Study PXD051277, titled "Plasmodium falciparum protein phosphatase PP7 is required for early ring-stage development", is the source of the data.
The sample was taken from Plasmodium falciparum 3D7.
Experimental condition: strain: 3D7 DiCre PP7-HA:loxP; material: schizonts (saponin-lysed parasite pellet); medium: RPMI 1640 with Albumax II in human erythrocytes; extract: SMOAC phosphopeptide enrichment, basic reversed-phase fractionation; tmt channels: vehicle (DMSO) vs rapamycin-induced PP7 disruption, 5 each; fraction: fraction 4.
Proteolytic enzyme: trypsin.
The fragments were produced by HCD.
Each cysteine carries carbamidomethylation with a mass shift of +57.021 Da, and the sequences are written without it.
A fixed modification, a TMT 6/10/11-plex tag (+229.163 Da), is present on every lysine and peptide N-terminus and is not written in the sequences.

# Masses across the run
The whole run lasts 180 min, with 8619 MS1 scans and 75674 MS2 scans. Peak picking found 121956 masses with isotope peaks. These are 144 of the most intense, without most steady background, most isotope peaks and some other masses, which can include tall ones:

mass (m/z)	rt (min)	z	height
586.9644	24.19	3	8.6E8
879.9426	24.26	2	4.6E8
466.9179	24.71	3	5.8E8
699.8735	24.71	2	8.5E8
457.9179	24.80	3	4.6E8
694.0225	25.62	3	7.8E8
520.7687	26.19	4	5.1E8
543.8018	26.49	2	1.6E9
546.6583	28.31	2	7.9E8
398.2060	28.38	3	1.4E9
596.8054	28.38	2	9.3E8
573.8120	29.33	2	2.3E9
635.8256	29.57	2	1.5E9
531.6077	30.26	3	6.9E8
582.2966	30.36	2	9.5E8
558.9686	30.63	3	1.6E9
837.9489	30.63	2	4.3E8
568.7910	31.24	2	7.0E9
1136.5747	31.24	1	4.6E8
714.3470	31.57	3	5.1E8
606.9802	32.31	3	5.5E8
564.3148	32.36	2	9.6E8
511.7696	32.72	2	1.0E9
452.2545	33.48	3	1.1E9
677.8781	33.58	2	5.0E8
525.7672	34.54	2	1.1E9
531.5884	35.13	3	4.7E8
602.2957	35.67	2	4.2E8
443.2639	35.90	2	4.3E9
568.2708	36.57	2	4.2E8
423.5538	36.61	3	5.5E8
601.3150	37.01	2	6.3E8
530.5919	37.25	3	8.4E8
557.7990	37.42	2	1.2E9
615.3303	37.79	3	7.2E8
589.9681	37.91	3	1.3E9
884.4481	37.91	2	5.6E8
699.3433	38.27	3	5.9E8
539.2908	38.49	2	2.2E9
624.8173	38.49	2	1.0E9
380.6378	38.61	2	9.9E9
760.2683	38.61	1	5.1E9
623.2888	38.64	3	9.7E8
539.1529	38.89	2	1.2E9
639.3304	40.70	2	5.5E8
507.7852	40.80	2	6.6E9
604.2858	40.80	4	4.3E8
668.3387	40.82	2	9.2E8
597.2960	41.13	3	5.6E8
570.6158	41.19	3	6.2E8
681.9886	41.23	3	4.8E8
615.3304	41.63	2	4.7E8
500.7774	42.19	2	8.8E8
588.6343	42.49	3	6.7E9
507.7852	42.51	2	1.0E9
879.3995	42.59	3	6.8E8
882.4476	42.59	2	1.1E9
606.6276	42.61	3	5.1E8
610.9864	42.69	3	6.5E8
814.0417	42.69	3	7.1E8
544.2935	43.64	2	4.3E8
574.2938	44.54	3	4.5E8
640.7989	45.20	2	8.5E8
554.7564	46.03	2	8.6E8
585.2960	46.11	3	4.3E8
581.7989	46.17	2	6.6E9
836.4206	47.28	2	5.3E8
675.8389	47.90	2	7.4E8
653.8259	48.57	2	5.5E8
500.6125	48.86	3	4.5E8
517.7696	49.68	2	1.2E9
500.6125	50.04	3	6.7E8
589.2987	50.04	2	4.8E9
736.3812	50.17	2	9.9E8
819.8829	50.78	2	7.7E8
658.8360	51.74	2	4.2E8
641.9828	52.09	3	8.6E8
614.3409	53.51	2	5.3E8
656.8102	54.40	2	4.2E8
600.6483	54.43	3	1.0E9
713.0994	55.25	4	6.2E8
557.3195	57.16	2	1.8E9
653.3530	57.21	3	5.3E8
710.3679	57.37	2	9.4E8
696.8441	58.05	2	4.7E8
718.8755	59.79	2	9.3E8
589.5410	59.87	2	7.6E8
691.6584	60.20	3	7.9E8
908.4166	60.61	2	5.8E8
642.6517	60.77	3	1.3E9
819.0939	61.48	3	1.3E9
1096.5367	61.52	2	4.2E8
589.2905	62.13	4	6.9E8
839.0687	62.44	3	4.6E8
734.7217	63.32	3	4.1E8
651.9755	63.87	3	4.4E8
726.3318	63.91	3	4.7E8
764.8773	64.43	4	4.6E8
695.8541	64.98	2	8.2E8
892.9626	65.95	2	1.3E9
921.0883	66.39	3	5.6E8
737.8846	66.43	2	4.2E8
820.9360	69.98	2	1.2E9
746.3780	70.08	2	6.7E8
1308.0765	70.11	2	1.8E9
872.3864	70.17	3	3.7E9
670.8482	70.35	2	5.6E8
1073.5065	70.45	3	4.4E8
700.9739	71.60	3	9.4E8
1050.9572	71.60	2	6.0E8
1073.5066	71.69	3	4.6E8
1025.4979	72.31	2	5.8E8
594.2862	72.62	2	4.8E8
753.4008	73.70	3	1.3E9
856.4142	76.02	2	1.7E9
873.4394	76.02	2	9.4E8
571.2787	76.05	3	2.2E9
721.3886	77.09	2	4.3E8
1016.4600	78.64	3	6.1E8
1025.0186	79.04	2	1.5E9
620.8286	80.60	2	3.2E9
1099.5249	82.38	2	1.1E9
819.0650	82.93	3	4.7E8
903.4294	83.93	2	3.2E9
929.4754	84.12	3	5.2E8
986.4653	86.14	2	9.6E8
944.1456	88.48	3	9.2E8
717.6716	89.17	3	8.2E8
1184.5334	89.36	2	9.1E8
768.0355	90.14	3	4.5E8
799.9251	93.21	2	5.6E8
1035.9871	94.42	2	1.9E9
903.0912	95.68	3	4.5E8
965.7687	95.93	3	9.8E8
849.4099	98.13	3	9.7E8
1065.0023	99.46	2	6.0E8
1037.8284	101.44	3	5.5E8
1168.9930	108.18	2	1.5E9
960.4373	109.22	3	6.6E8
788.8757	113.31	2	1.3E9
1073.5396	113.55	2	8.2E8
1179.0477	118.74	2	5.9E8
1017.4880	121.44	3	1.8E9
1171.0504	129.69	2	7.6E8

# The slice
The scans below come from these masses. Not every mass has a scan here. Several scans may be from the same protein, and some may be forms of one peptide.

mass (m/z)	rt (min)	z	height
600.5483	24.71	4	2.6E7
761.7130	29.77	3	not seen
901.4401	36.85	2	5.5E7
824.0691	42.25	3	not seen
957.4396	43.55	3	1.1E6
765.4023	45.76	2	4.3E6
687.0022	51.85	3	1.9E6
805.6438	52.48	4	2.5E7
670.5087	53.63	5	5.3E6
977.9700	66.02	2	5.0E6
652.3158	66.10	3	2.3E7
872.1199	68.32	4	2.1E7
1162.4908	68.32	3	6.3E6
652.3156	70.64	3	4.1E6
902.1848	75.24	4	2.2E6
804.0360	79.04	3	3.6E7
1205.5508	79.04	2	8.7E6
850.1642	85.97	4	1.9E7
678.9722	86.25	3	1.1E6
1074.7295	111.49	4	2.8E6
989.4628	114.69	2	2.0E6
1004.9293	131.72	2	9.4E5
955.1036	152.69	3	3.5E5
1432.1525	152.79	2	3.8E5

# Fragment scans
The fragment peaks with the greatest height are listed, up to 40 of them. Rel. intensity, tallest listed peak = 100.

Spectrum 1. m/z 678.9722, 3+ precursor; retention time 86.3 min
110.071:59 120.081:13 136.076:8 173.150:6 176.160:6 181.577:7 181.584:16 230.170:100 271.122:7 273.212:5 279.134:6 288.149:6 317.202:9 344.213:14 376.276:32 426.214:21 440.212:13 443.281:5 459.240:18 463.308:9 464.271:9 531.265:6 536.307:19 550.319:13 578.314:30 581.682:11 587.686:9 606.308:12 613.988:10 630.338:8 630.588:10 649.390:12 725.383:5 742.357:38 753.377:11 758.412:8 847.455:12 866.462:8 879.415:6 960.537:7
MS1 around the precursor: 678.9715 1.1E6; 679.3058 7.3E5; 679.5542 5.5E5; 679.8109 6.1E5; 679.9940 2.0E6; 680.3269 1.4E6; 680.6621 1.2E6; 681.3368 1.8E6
Fragment matches: 110.07 (immonium H); 230.17 (cleaved tag); 344.21 (b1); 376.28 (y1); 440.21 (b6-H3PO4(2+)); 443.28 (b2); 536.31 (y2); 649.39 (y3); 742.36 (b5-H3PO4); 847.46 (y5-H3PO4); 879.42 (b6-H3PO4); 960.54 (y6-H3PO4)
Suggested sequence: NVDS(ph)DHLS(ph)ELCK - 0.99
From: Uncharacterized protein (PF3D7_0504800, C0H4C4)

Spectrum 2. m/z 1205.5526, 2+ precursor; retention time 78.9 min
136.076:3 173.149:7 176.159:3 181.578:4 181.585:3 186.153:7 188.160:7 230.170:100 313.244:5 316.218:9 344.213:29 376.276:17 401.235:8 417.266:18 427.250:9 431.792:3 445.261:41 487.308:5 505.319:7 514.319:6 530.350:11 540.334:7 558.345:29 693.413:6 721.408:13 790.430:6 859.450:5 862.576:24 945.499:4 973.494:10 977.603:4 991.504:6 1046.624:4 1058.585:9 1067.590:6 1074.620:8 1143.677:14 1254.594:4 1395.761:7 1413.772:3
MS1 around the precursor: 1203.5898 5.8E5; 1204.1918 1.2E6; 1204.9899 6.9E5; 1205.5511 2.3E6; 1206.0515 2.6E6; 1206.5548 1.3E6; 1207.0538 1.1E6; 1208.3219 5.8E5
Fragment matches: 136.08 (immonium Y); 230.17 (cleaved tag); 316.22 (a1); 344.21 (b1); 376.28 (y1); 417.27 (a2); 427.25 (b2-H2O); 445.26 (b2); 487.31 (y2-H2O); 505.32 (y2); 530.35 (a3); 540.33 (b3-H2O); 558.35 (b3); 693.41 (a4); 721.41 (b4); 790.43 (b5-H3PO4); 862.58 (y3); 977.60 (y4); 1046.62 (y5-H3PO4); 1143.68 (y6-H3PO4)
Suggested sequence: NTLYS(ph)S(ph)NPS(ph)DKEK - 0.99
From: Uncharacterized protein (PF3D7_0504800, C0H4C4)

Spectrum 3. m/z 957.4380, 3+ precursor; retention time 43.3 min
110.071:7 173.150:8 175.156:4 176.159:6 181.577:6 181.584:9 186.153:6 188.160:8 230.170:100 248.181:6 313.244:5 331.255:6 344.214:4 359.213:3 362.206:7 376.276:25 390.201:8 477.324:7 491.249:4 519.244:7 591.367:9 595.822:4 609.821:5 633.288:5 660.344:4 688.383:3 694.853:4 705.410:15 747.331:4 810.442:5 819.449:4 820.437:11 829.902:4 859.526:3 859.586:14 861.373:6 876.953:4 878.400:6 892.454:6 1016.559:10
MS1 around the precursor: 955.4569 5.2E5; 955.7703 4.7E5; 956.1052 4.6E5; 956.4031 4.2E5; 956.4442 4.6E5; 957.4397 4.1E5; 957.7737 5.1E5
Fragment matches: 230.17 (cleaved tag); 362.21 (a1); 376.28 (y1); 390.20 (b1); 477.32 (y2); 491.25 (a2); 519.24 (b2); 591.37 (y3); 609.82 (b6(2+)); 633.29 (b3); 660.34 (b7(2+)); 688.38 (y4-NH3); 694.85 (b8-H3PO4(2+)); 705.41 (y4); 747.33 (b4); 820.44 (y5); 861.37 (b5); 1016.56 (y7)
Suggested sequence: CENNNKTS(ph)S(ph)SNPVDNNTK - 0.45; or CENNNKTS(ph)SS(ph)NPVDNNTK - 0.40; or CENNNKTSS(ph)S(ph)NPVDNNTK - 0.05
From: Uncharacterized protein (PF3D7_0504800, C0H4C4)

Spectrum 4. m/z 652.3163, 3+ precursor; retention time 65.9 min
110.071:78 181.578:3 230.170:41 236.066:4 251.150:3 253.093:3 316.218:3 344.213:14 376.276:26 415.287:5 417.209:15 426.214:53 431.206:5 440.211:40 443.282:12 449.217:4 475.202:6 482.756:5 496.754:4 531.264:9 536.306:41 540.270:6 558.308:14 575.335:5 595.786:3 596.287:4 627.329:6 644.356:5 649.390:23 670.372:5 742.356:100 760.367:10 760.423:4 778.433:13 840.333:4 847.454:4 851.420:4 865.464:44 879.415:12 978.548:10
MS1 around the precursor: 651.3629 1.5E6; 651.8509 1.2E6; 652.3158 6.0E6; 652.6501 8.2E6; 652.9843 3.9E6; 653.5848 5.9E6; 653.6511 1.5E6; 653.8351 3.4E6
Compared with scan 1, the neutral mass is about 79.97 Da lighter. Recurring here: that scan's b1, b2, y1, y2 and y3.
Fragment matches: 110.07 (immonium H); 230.17 (cleaved tag); 251.15 (HL internal); 253.09 (DH internal); 316.22 (a1); 344.21 (b1); 376.28 (y1); 415.29 (a2); 440.21 (b6-H3PO4(2+)); 443.28 (b2); 496.75 (b7-H3PO4(2+)); 536.31 (y2); 540.27 (b8-H3PO4(2+)); 558.31 (b3); 627.33 (b4-H3PO4); 649.39 (y3); 742.36 (b5-H3PO4); 760.42 (y4-H2O); 778.43 (y4); 840.33 (b5); 847.45 (y5-H2O); 865.46 (y5); 879.42 (b6-H3PO4); 978.55 (y6)
Suggested sequence: NVDS(ph)DHLSELCK - 0.99
From: Uncharacterized protein (PF3D7_0504800, C0H4C4)

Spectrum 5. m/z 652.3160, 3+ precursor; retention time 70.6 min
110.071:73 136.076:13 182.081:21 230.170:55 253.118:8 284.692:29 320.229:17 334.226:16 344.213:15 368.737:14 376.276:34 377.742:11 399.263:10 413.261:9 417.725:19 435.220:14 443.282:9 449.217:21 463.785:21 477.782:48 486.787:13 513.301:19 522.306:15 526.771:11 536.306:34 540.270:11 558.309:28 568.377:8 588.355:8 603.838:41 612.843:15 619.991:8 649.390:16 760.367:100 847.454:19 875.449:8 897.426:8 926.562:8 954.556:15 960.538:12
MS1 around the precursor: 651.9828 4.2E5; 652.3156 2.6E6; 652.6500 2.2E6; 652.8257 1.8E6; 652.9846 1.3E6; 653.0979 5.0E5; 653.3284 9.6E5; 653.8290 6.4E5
The same precursor as scan 4, but 5 min later. A modification may sit on another residue here, which would move the fragments between the two sites. Shared peaks include scan 4's b1, b2, b3, y1, y2 and y3.
Fragment matches: 110.07 (immonium H); 230.17 (cleaved tag); 344.21 (b1); 376.28 (y1); 443.28 (b2); 449.22 (b6(2+)); 536.31 (y2); 540.27 (b8-H3PO4(2+)); 558.31 (b3); 649.39 (y3); 760.37 (b5); 847.45 (y5-H3PO4); 897.43 (b6); 960.54 (y6-H3PO4)
Suggested sequence: NVDSDHLS(ph)ELCK - 0.99
From: Uncharacterized protein (PF3D7_0504800, C0H4C4)

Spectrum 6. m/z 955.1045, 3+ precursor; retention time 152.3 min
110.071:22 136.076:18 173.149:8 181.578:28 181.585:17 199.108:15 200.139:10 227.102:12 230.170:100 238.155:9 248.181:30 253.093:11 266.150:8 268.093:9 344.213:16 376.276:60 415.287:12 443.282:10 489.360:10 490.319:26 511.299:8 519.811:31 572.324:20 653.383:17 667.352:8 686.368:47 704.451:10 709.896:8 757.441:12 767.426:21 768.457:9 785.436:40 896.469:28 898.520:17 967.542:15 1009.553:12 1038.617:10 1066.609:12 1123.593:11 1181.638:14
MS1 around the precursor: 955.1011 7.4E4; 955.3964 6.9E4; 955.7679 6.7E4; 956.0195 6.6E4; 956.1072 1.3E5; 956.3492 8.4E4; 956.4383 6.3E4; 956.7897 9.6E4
Fragment matches: 136.08 (immonium Y); 230.17 (cleaved tag); 344.21 (b1); 376.28 (y1); 415.29 (a2); 443.28 (b2); 490.32 (y2); 572.32 (b3); 653.38 (y3); 686.37 (b4); 757.44 (a5); 767.43 (y4); 785.44 (b5); 896.47 (y5); 898.52 (b6); 967.54 (b7-H3PO4); 1009.55 (y6); 1066.61 (b8-H3PO4); 1123.59 (y7); 1181.64 (b9-H3PO4)
Suggested sequence: NVENVIS(ph)VDT(ph)S(ph)INIENYNK - 0.98
From: Uncharacterized protein (PF3D7_0504800, C0H4C4)

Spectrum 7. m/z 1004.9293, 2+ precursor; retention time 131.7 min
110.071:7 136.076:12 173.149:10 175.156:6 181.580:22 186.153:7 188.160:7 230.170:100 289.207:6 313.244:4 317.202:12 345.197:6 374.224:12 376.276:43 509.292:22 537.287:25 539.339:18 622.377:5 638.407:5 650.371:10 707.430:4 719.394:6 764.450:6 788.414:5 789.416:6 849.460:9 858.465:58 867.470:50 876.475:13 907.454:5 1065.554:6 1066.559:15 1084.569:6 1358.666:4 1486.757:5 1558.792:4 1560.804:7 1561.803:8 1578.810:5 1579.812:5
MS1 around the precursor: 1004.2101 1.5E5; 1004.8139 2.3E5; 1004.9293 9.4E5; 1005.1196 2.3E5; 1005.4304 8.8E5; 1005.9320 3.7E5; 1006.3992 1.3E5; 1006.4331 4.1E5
Fragment matches: 136.08 (immonium Y); 230.17 (cleaved tag); 289.21 (a1); 317.20 (b1); 374.22 (b2); 376.28 (y1); 509.29 (a3); 537.29 (b3); 539.34 (y2); 622.38 (a4); 638.41 (y3); 650.37 (b4); 707.43 (y4-H3PO4); 719.39 (b5-H3PO4); 764.45 (y5-H3PO4)
Suggested sequence: SGYIS(ph)S(ph)YGS(ph)VYK - 0.65; or SGYIS(ph)SY(ph)GS(ph)VYK - 0.25; or SGYISS(ph)Y(ph)GS(ph)VYK - 0.05
From: Uncharacterized protein (PF3D7_0504800, C0H4C4)

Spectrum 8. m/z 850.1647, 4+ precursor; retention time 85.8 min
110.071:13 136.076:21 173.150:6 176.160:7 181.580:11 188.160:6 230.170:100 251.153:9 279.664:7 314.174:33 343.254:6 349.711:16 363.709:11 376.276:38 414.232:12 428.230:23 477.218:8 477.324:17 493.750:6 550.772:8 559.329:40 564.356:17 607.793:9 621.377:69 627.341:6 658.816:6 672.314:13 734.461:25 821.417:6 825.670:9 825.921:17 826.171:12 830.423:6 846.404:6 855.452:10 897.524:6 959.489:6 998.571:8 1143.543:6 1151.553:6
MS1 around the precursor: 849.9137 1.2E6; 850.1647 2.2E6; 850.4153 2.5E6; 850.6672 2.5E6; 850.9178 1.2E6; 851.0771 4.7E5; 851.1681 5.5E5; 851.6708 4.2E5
Fragment matches: 136.08 (immonium Y); 230.17 (cleaved tag); 251.15 (b2(2+)); 279.66 (b3(2+)); 314.17 (b4-H3PO4(2+)); 363.71 (b5-H3PO4(2+)); 376.28 (y1); 428.23 (b6-H3PO4(2+)); 477.22 (b6(2+)); 477.32 (y2); 493.75 (b7-H3PO4(2+)); 550.77 (b8-H3PO4(2+)); 564.36 (y3); 607.79 (b9-H3PO4(2+)); 621.38 (y4); 627.34 (b4-H3PO4); 672.31 (b10-H3PO4(2+)); 734.46 (y5); 825.67 (p-H3PO4(4+)); 825.92 (p-H3PO4(4+) M+1); 826.17 (p-H3PO4(4+) M+2); 855.45 (b6-H3PO4); 897.52 (y6); 998.57 (y7); 1151.55 (b16-H3PO4(2+))
Suggested sequence: RDGS(ph)VEMNNEIEKEDDTYLGSTK - 0.99
From: Uncharacterized protein (PF3D7_0504800, C0H4C4)

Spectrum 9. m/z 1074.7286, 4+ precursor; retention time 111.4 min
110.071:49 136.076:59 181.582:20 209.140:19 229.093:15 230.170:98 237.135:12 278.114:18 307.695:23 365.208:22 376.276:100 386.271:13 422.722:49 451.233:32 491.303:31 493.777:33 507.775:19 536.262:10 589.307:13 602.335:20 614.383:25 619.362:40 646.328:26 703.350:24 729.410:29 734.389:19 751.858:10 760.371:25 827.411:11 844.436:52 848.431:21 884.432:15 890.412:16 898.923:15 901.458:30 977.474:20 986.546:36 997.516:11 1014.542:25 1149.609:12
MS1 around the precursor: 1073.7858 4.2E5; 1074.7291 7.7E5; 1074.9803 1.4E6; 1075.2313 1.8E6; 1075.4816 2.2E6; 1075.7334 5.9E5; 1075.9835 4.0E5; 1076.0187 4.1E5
Fragment matches: 110.07 (immonium H); 136.08 (immonium Y); 209.14 (HV-CO internal); 229.09 (NN internal); 230.17 (cleaved tag); 237.14 (HV internal); 278.11 (YN internal); 307.70 (b3(2+)); 365.21 (b4(2+)); 376.28 (y1); 386.27 (b1); 422.72 (b5(2+)); 451.23 (b6(2+)); 491.30 (y2); 507.78 (b7(2+)); 589.31 (b8(2+)); 602.34 (y3-NH3); 614.38 (b3); 619.36 (y3); 646.33 (b9(2+)); 703.35 (b10(2+)); 729.41 (b4); 734.39 (y4); 751.86 (b11-NH3(2+)); 760.37 (b11(2+)); 827.41 (b5-NH3); 844.44 (b5); 848.43 (y5); 884.43 (b6-NH3); 890.41 (b13-NH3(2+)); 898.92 (b13(2+)); 901.46 (b6); 977.47 (y6); 986.55 (a7); 997.52 (b7-NH3); 1014.54 (b7)
Suggested sequence: RIDDDGIYNNNYNICS(ph)FIHVDNNNEENDQDK - 0.98
From: Uncharacterized protein (PF3D7_0504800, C0H4C4)

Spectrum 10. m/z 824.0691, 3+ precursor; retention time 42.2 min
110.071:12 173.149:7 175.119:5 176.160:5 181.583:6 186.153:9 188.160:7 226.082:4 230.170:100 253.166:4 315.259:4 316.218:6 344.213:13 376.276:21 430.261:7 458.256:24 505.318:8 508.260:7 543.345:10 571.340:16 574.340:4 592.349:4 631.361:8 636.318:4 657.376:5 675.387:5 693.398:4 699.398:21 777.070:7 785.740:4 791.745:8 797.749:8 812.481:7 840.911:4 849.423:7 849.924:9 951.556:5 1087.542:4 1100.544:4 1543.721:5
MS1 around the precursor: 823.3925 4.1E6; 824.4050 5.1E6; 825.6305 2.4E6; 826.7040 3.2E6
Fragment matches: 230.17 (cleaved tag); 253.17 (y2(2+)); 316.22 (a1); 344.21 (b1); 376.28 (y1); 430.26 (a2); 458.26 (b2); 505.32 (y2); 543.35 (a3); 571.34 (b3); 574.34 (y3-H2O); 592.35 (y3); 675.39 (y4-H3PO4); 699.40 (b4); 812.48 (b5); 840.91 (b12-NH3(2+)); 849.42 (b12(2+)); 849.92 (b12(2+) M+1); 951.56 (b6-NH3)
Suggested sequence: NNIQLRENQENDT(ph)SEK - 0.65; or NNIQLRENQENDTS(ph)EK - 0.35
From: Uncharacterized protein (PF3D7_0504800, C0H4C4)

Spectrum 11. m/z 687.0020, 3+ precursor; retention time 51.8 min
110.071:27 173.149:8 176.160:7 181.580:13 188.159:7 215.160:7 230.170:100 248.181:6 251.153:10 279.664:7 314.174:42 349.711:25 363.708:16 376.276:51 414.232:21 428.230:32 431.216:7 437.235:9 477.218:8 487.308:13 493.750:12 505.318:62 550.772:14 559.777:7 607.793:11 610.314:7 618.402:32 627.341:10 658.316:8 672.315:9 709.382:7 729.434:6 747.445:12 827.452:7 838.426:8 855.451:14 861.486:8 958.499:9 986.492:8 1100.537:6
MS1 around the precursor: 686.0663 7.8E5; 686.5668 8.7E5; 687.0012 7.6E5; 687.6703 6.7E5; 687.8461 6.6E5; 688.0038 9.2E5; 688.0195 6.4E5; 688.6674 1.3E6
Against scan 8, the neutral mass is about 1338.65 Da lighter. The peaks in common include that scan's b2(2+), b3(2+), b6(2+) and y1.
Fragment matches: 230.17 (cleaved tag); 251.15 (b2(2+)); 279.66 (b3(2+)); 314.17 (b4-H3PO4(2+)); 363.71 (b5-H3PO4(2+)); 376.28 (y1); 428.23 (b6-H3PO4(2+)); 477.22 (b6(2+)); 487.31 (y2-H2O); 493.75 (b7-H3PO4(2+)); 505.32 (y2); 550.77 (b8-H3PO4(2+)); 607.79 (b9-H3PO4(2+)); 618.40 (y3); 627.34 (b4-H3PO4); 672.32 (b10-H3PO4(2+)); 729.43 (y4-H2O); 747.45 (y4); 855.45 (b6-H3PO4); 861.49 (y5); 958.50 (y6-NH3); 986.49 (b7-H3PO4); 1100.54 (b8-H3PO4)
Suggested sequence: RDGS(ph)VEMNNEIEK - 0.99
From: Uncharacterized protein (PF3D7_0504800, C0H4C4)

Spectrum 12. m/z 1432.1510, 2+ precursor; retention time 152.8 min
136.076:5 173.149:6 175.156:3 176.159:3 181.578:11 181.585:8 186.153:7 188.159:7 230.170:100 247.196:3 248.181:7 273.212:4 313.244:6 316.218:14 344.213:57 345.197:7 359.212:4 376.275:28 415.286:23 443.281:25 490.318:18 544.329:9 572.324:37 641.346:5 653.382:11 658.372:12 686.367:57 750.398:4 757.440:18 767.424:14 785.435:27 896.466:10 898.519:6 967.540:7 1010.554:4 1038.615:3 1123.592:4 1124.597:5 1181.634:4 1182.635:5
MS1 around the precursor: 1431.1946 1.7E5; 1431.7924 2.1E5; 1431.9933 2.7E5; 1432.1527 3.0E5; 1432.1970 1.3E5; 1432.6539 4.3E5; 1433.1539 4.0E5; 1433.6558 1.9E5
Same neutral mass as scan 6, at another charge. Recurring here: scan 6's b5, b6, y1, y2, y3, y4, y5 and y7.
Fragment matches: 136.08 (immonium Y); 230.17 (cleaved tag); 316.22 (a1); 344.21 (b1); 376.28 (y1); 415.29 (a2); 443.28 (b2); 490.32 (y2); 544.33 (a3); 572.32 (b3); 653.38 (y3); 658.37 (a4); 686.37 (b4); 750.40 (y4-NH3); 757.44 (a5); 767.42 (y4); 785.44 (b5); 896.47 (y5); 898.52 (b6); 967.54 (b7-H3PO4); 1123.59 (y7); 1124.60 (y7 M+1); 1181.63 (b9-H3PO4); 1182.64 (b9-H3PO4 M+1)
Suggested sequence: NVENVIS(ph)VDT(ph)S(ph)INIENYNK - 0.98
From: Uncharacterized protein (PF3D7_0504800, C0H4C4)

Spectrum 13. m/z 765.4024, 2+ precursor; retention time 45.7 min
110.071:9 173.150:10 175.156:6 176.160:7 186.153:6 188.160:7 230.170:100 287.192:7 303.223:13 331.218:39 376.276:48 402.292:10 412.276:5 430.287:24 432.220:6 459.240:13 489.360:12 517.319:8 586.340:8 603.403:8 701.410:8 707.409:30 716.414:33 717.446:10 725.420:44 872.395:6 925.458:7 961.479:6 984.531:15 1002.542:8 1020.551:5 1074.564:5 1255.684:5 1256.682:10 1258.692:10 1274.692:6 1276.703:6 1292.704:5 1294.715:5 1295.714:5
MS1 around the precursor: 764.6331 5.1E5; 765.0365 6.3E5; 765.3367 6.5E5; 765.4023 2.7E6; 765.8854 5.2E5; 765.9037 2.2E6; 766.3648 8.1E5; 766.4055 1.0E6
Fragment matches: 230.17 (cleaved tag); 303.22 (a1); 331.22 (b1); 376.28 (y1); 402.29 (a2); 412.28 (b2-H2O); 430.29 (b2); 489.36 (y2); 517.32 (b3); 586.34 (b4-H3PO4); 603.40 (y3); 716.41 (p-H3PO4(2+)); 717.45 (y4); 1002.54 (y7-H3PO4)
Suggested sequence: TVSS(ph)ENNIK - 0.98
From: Uncharacterized protein (PF3D7_0504800, C0H4C4)

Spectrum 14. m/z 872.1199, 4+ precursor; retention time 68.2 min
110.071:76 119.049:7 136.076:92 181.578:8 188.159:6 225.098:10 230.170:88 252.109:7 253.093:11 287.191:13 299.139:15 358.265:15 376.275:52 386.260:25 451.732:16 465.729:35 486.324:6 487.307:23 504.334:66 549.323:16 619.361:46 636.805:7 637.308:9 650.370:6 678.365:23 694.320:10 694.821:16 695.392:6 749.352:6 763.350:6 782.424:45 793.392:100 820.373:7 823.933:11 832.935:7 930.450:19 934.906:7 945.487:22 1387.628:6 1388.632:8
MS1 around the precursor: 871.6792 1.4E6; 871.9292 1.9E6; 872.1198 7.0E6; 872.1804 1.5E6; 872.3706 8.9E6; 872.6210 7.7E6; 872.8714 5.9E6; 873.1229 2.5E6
Fragment matches: 110.07 (immonium H); 136.08 (immonium Y); 225.10 (DH-CO internal); 230.17 (cleaved tag); 252.11 (HN internal); 253.09 (DH internal); 287.19 (b1); 358.27 (a2); 376.28 (y1); 386.26 (b2); 465.73 (b6(2+)); 486.32 (y2-H2O); 487.31 (y2-NH3); 504.33 (y2); 549.32 (b3); 619.36 (y3); 636.81 (b9(2+)); 637.31 (b9(2+) M+1); 650.37 (a4); 678.37 (b4); 694.32 (b10(2+)); 694.82 (b10(2+) M+1); 782.42 (y4); 793.39 (b5); 930.45 (b6); 945.49 (y5); 1387.63 (b10); 1388.63 (b10 M+1)
Suggested sequence: GVYEDHLNDDHNNDDS(ph)NNYYYDQK - 0.85; or GVYEDHLNDDHNNDDSNNY(ph)YYDQK - 0.10
From: Uncharacterized protein (PF3D7_0504800, C0H4C4)

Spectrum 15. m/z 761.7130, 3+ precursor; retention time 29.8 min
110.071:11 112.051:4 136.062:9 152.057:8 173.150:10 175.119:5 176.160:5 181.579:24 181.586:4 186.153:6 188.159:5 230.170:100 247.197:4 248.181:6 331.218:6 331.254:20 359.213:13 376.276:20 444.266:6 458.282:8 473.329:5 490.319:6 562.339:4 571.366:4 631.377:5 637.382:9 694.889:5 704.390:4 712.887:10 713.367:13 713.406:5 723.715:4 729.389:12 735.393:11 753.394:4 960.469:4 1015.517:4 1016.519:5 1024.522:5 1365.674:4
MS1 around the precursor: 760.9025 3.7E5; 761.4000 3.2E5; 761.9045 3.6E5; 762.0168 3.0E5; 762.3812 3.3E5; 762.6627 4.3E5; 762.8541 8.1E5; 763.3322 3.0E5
Fragment matches: 230.17 (cleaved tag); 331.22 (a1); 359.21 (b1); 376.28 (y1); 458.28 (b2); 490.32 (y2); 571.37 (b3); 1015.52 (y7-H3PO4); 1016.52 (y7-H3PO4 M+1)
Suggested sequence: EVINNTNRS(ph)NNNNNK - 0.70; or EVINNT(ph)NRSNNNNNK - 0.20
From: Uncharacterized protein (PF3D7_0504800, C0H4C4)

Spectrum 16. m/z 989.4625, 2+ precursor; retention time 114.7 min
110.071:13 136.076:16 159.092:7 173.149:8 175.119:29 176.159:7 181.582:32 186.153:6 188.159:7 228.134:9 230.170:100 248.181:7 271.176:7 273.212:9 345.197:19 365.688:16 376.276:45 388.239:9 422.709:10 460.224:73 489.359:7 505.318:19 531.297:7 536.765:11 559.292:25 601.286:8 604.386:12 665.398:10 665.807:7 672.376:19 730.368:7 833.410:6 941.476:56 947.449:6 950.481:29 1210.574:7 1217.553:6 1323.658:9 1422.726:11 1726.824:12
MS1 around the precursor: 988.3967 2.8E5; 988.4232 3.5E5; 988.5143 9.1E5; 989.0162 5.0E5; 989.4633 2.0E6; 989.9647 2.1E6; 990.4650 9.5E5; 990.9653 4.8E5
Fragment matches: 136.08 (immonium Y); 175.12 (y1); 230.17 (cleaved tag); 271.18 (y2-NH3); 345.20 (b1); 460.22 (b2); 531.30 (a3); 559.29 (b3); 665.40 (y5); 672.38 (b4)
Suggested sequence: DDVLCNS(ph)AEYTLLR - 0.85
From: Uncharacterized protein (PF3D7_0504800, C0H4C4)

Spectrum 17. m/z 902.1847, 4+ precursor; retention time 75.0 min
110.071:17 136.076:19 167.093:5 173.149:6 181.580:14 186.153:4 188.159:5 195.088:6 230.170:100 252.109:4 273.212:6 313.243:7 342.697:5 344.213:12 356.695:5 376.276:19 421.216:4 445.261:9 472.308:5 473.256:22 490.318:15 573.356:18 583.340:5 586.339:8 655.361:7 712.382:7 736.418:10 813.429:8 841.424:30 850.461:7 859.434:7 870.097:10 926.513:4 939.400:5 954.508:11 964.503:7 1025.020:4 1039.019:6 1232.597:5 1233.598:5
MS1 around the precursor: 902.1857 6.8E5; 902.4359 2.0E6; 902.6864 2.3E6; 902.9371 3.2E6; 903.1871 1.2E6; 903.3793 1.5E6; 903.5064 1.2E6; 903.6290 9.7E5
Fragment matches: 110.07 (immonium H); 136.08 (immonium Y); 167.09 (GH-CO internal); 195.09 (GH internal); 230.17 (cleaved tag); 252.11 (HN internal); 344.21 (b1); 376.28 (y1); 445.26 (a2); 472.31 (y2-H2O); 473.26 (b2); 490.32 (y2); 573.36 (y3-CH4SO); 586.34 (b3); 655.36 (b4-H3PO4); 712.38 (b5-H3PO4); 736.42 (y4-CH4SO); 841.42 (b6-H3PO4); 850.46 (y5-CH4SO); 939.40 (b6); 954.51 (b7-H3PO4); 964.50 (y6-CH4SO); 1232.60 (b9-H3PO4); 1233.60 (b9-H3PO4 M+1)
Suggested sequence: NEIS(ph)GEIYDEDQNKPIGHNNYM(ox)NK - 0.90
From: Uncharacterized protein (PF3D7_0504800, C0H4C4)

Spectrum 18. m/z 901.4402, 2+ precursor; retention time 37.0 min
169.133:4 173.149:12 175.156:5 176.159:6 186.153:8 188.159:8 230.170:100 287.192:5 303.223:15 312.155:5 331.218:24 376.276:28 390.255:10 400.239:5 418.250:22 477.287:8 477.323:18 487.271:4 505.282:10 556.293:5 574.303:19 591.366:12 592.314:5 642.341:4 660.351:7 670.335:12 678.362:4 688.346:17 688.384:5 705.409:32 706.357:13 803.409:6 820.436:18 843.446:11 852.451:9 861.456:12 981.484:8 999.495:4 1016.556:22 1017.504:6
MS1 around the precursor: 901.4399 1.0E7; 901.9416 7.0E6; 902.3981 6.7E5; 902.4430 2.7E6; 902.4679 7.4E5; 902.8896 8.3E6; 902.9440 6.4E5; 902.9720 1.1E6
Fragment matches: 230.17 (cleaved tag); 303.22 (a1); 312.16 (PVD internal); 331.22 (b1); 376.28 (y1); 390.26 (a2); 400.24 (b2-H2O); 418.25 (b2); 477.29 (a3); 477.32 (y2); 487.27 (b3-H2O); 505.28 (b3); 574.30 (b4-H3PO4); 591.37 (y3); 688.35 (b5-H3PO4); 688.38 (y4-NH3); 705.41 (y4); 803.41 (y5-NH3); 820.44 (y5); 852.45 (p-H3PO4(2+)); 999.50 (b8-H3PO4); 1016.56 (y7)
Suggested sequence: TSSS(ph)NPVDNNTK - 0.95
From: Uncharacterized protein (PF3D7_0504800, C0H4C4)

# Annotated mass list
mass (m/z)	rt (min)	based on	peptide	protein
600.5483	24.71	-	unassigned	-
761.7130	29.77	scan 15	EVINNTNRS(ph)NNNNNK (site uncertain)	Uncharacterized protein (C0H4C4)
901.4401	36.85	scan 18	TSSS(ph)NPVDNNTK	Uncharacterized protein (C0H4C4)
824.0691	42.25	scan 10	NNIQLRENQENDT(ph)SEK (site uncertain)	Uncharacterized protein (C0H4C4)
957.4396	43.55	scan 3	CENNNKTS(ph)S(ph)SNPVDNNTK (site uncertain)	Uncharacterized protein (C0H4C4)
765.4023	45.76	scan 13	TVSS(ph)ENNIK	Uncharacterized protein (C0H4C4)
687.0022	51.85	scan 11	RDGS(ph)VEMNNEIEK	Uncharacterized protein (C0H4C4)
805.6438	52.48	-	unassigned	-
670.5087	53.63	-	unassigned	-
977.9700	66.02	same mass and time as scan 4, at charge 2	NVDS(ph)DHLSELCK	Uncharacterized protein (C0H4C4)
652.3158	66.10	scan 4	NVDS(ph)DHLSELCK	Uncharacterized protein (C0H4C4)
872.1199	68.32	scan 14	GVYEDHLNDDHNNDDS(ph)NNYYYDQK (site uncertain)	Uncharacterized protein (C0H4C4)
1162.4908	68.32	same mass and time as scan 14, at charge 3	GVYEDHLNDDHNNDDS(ph)NNYYYDQK (site uncertain)	Uncharacterized protein (C0H4C4)
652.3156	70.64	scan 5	NVDSDHLS(ph)ELCK	Uncharacterized protein (C0H4C4)
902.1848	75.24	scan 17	NEIS(ph)GEIYDEDQNKPIGHNNYM(ox)NK	Uncharacterized protein (C0H4C4)
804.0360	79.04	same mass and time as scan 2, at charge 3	NTLYS(ph)S(ph)NPS(ph)DKEK	Uncharacterized protein (C0H4C4)
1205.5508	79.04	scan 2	NTLYS(ph)S(ph)NPS(ph)DKEK	Uncharacterized protein (C0H4C4)
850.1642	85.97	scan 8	RDGS(ph)VEMNNEIEKEDDTYLGSTK	Uncharacterized protein (C0H4C4)
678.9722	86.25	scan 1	NVDS(ph)DHLS(ph)ELCK	Uncharacterized protein (C0H4C4)
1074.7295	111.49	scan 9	RIDDDGIYNNNYNICS(ph)FIHVDNNNEENDQDK	Uncharacterized protein (C0H4C4)
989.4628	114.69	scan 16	DDVLCNS(ph)AEYTLLR	Uncharacterized protein (C0H4C4)
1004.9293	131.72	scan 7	SGYIS(ph)S(ph)YGS(ph)VYK (site uncertain)	Uncharacterized protein (C0H4C4)
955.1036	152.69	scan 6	NVENVIS(ph)VDT(ph)S(ph)INIENYNK	Uncharacterized protein (C0H4C4)
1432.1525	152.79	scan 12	NVENVIS(ph)VDT(ph)S(ph)INIENYNK	Uncharacterized protein (C0H4C4)

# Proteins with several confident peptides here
- Scans 1, 2, 3, 4, 5, 6, 7, 8, 9, 10, 11, 12, 13, 14, 15, 16, 17 and 18: 15 peptides of Uncharacterized protein (PF3D7_0504800, C0H4C4). These scans cover residues 1547-1558, 1942-1957, 1997-2008, 2139-2162, 2171-2183, 3433-3475, 3530-3552, 4230-4243, 4675-4701, 5081-5111 and 5184-5198 of its 5639 residues.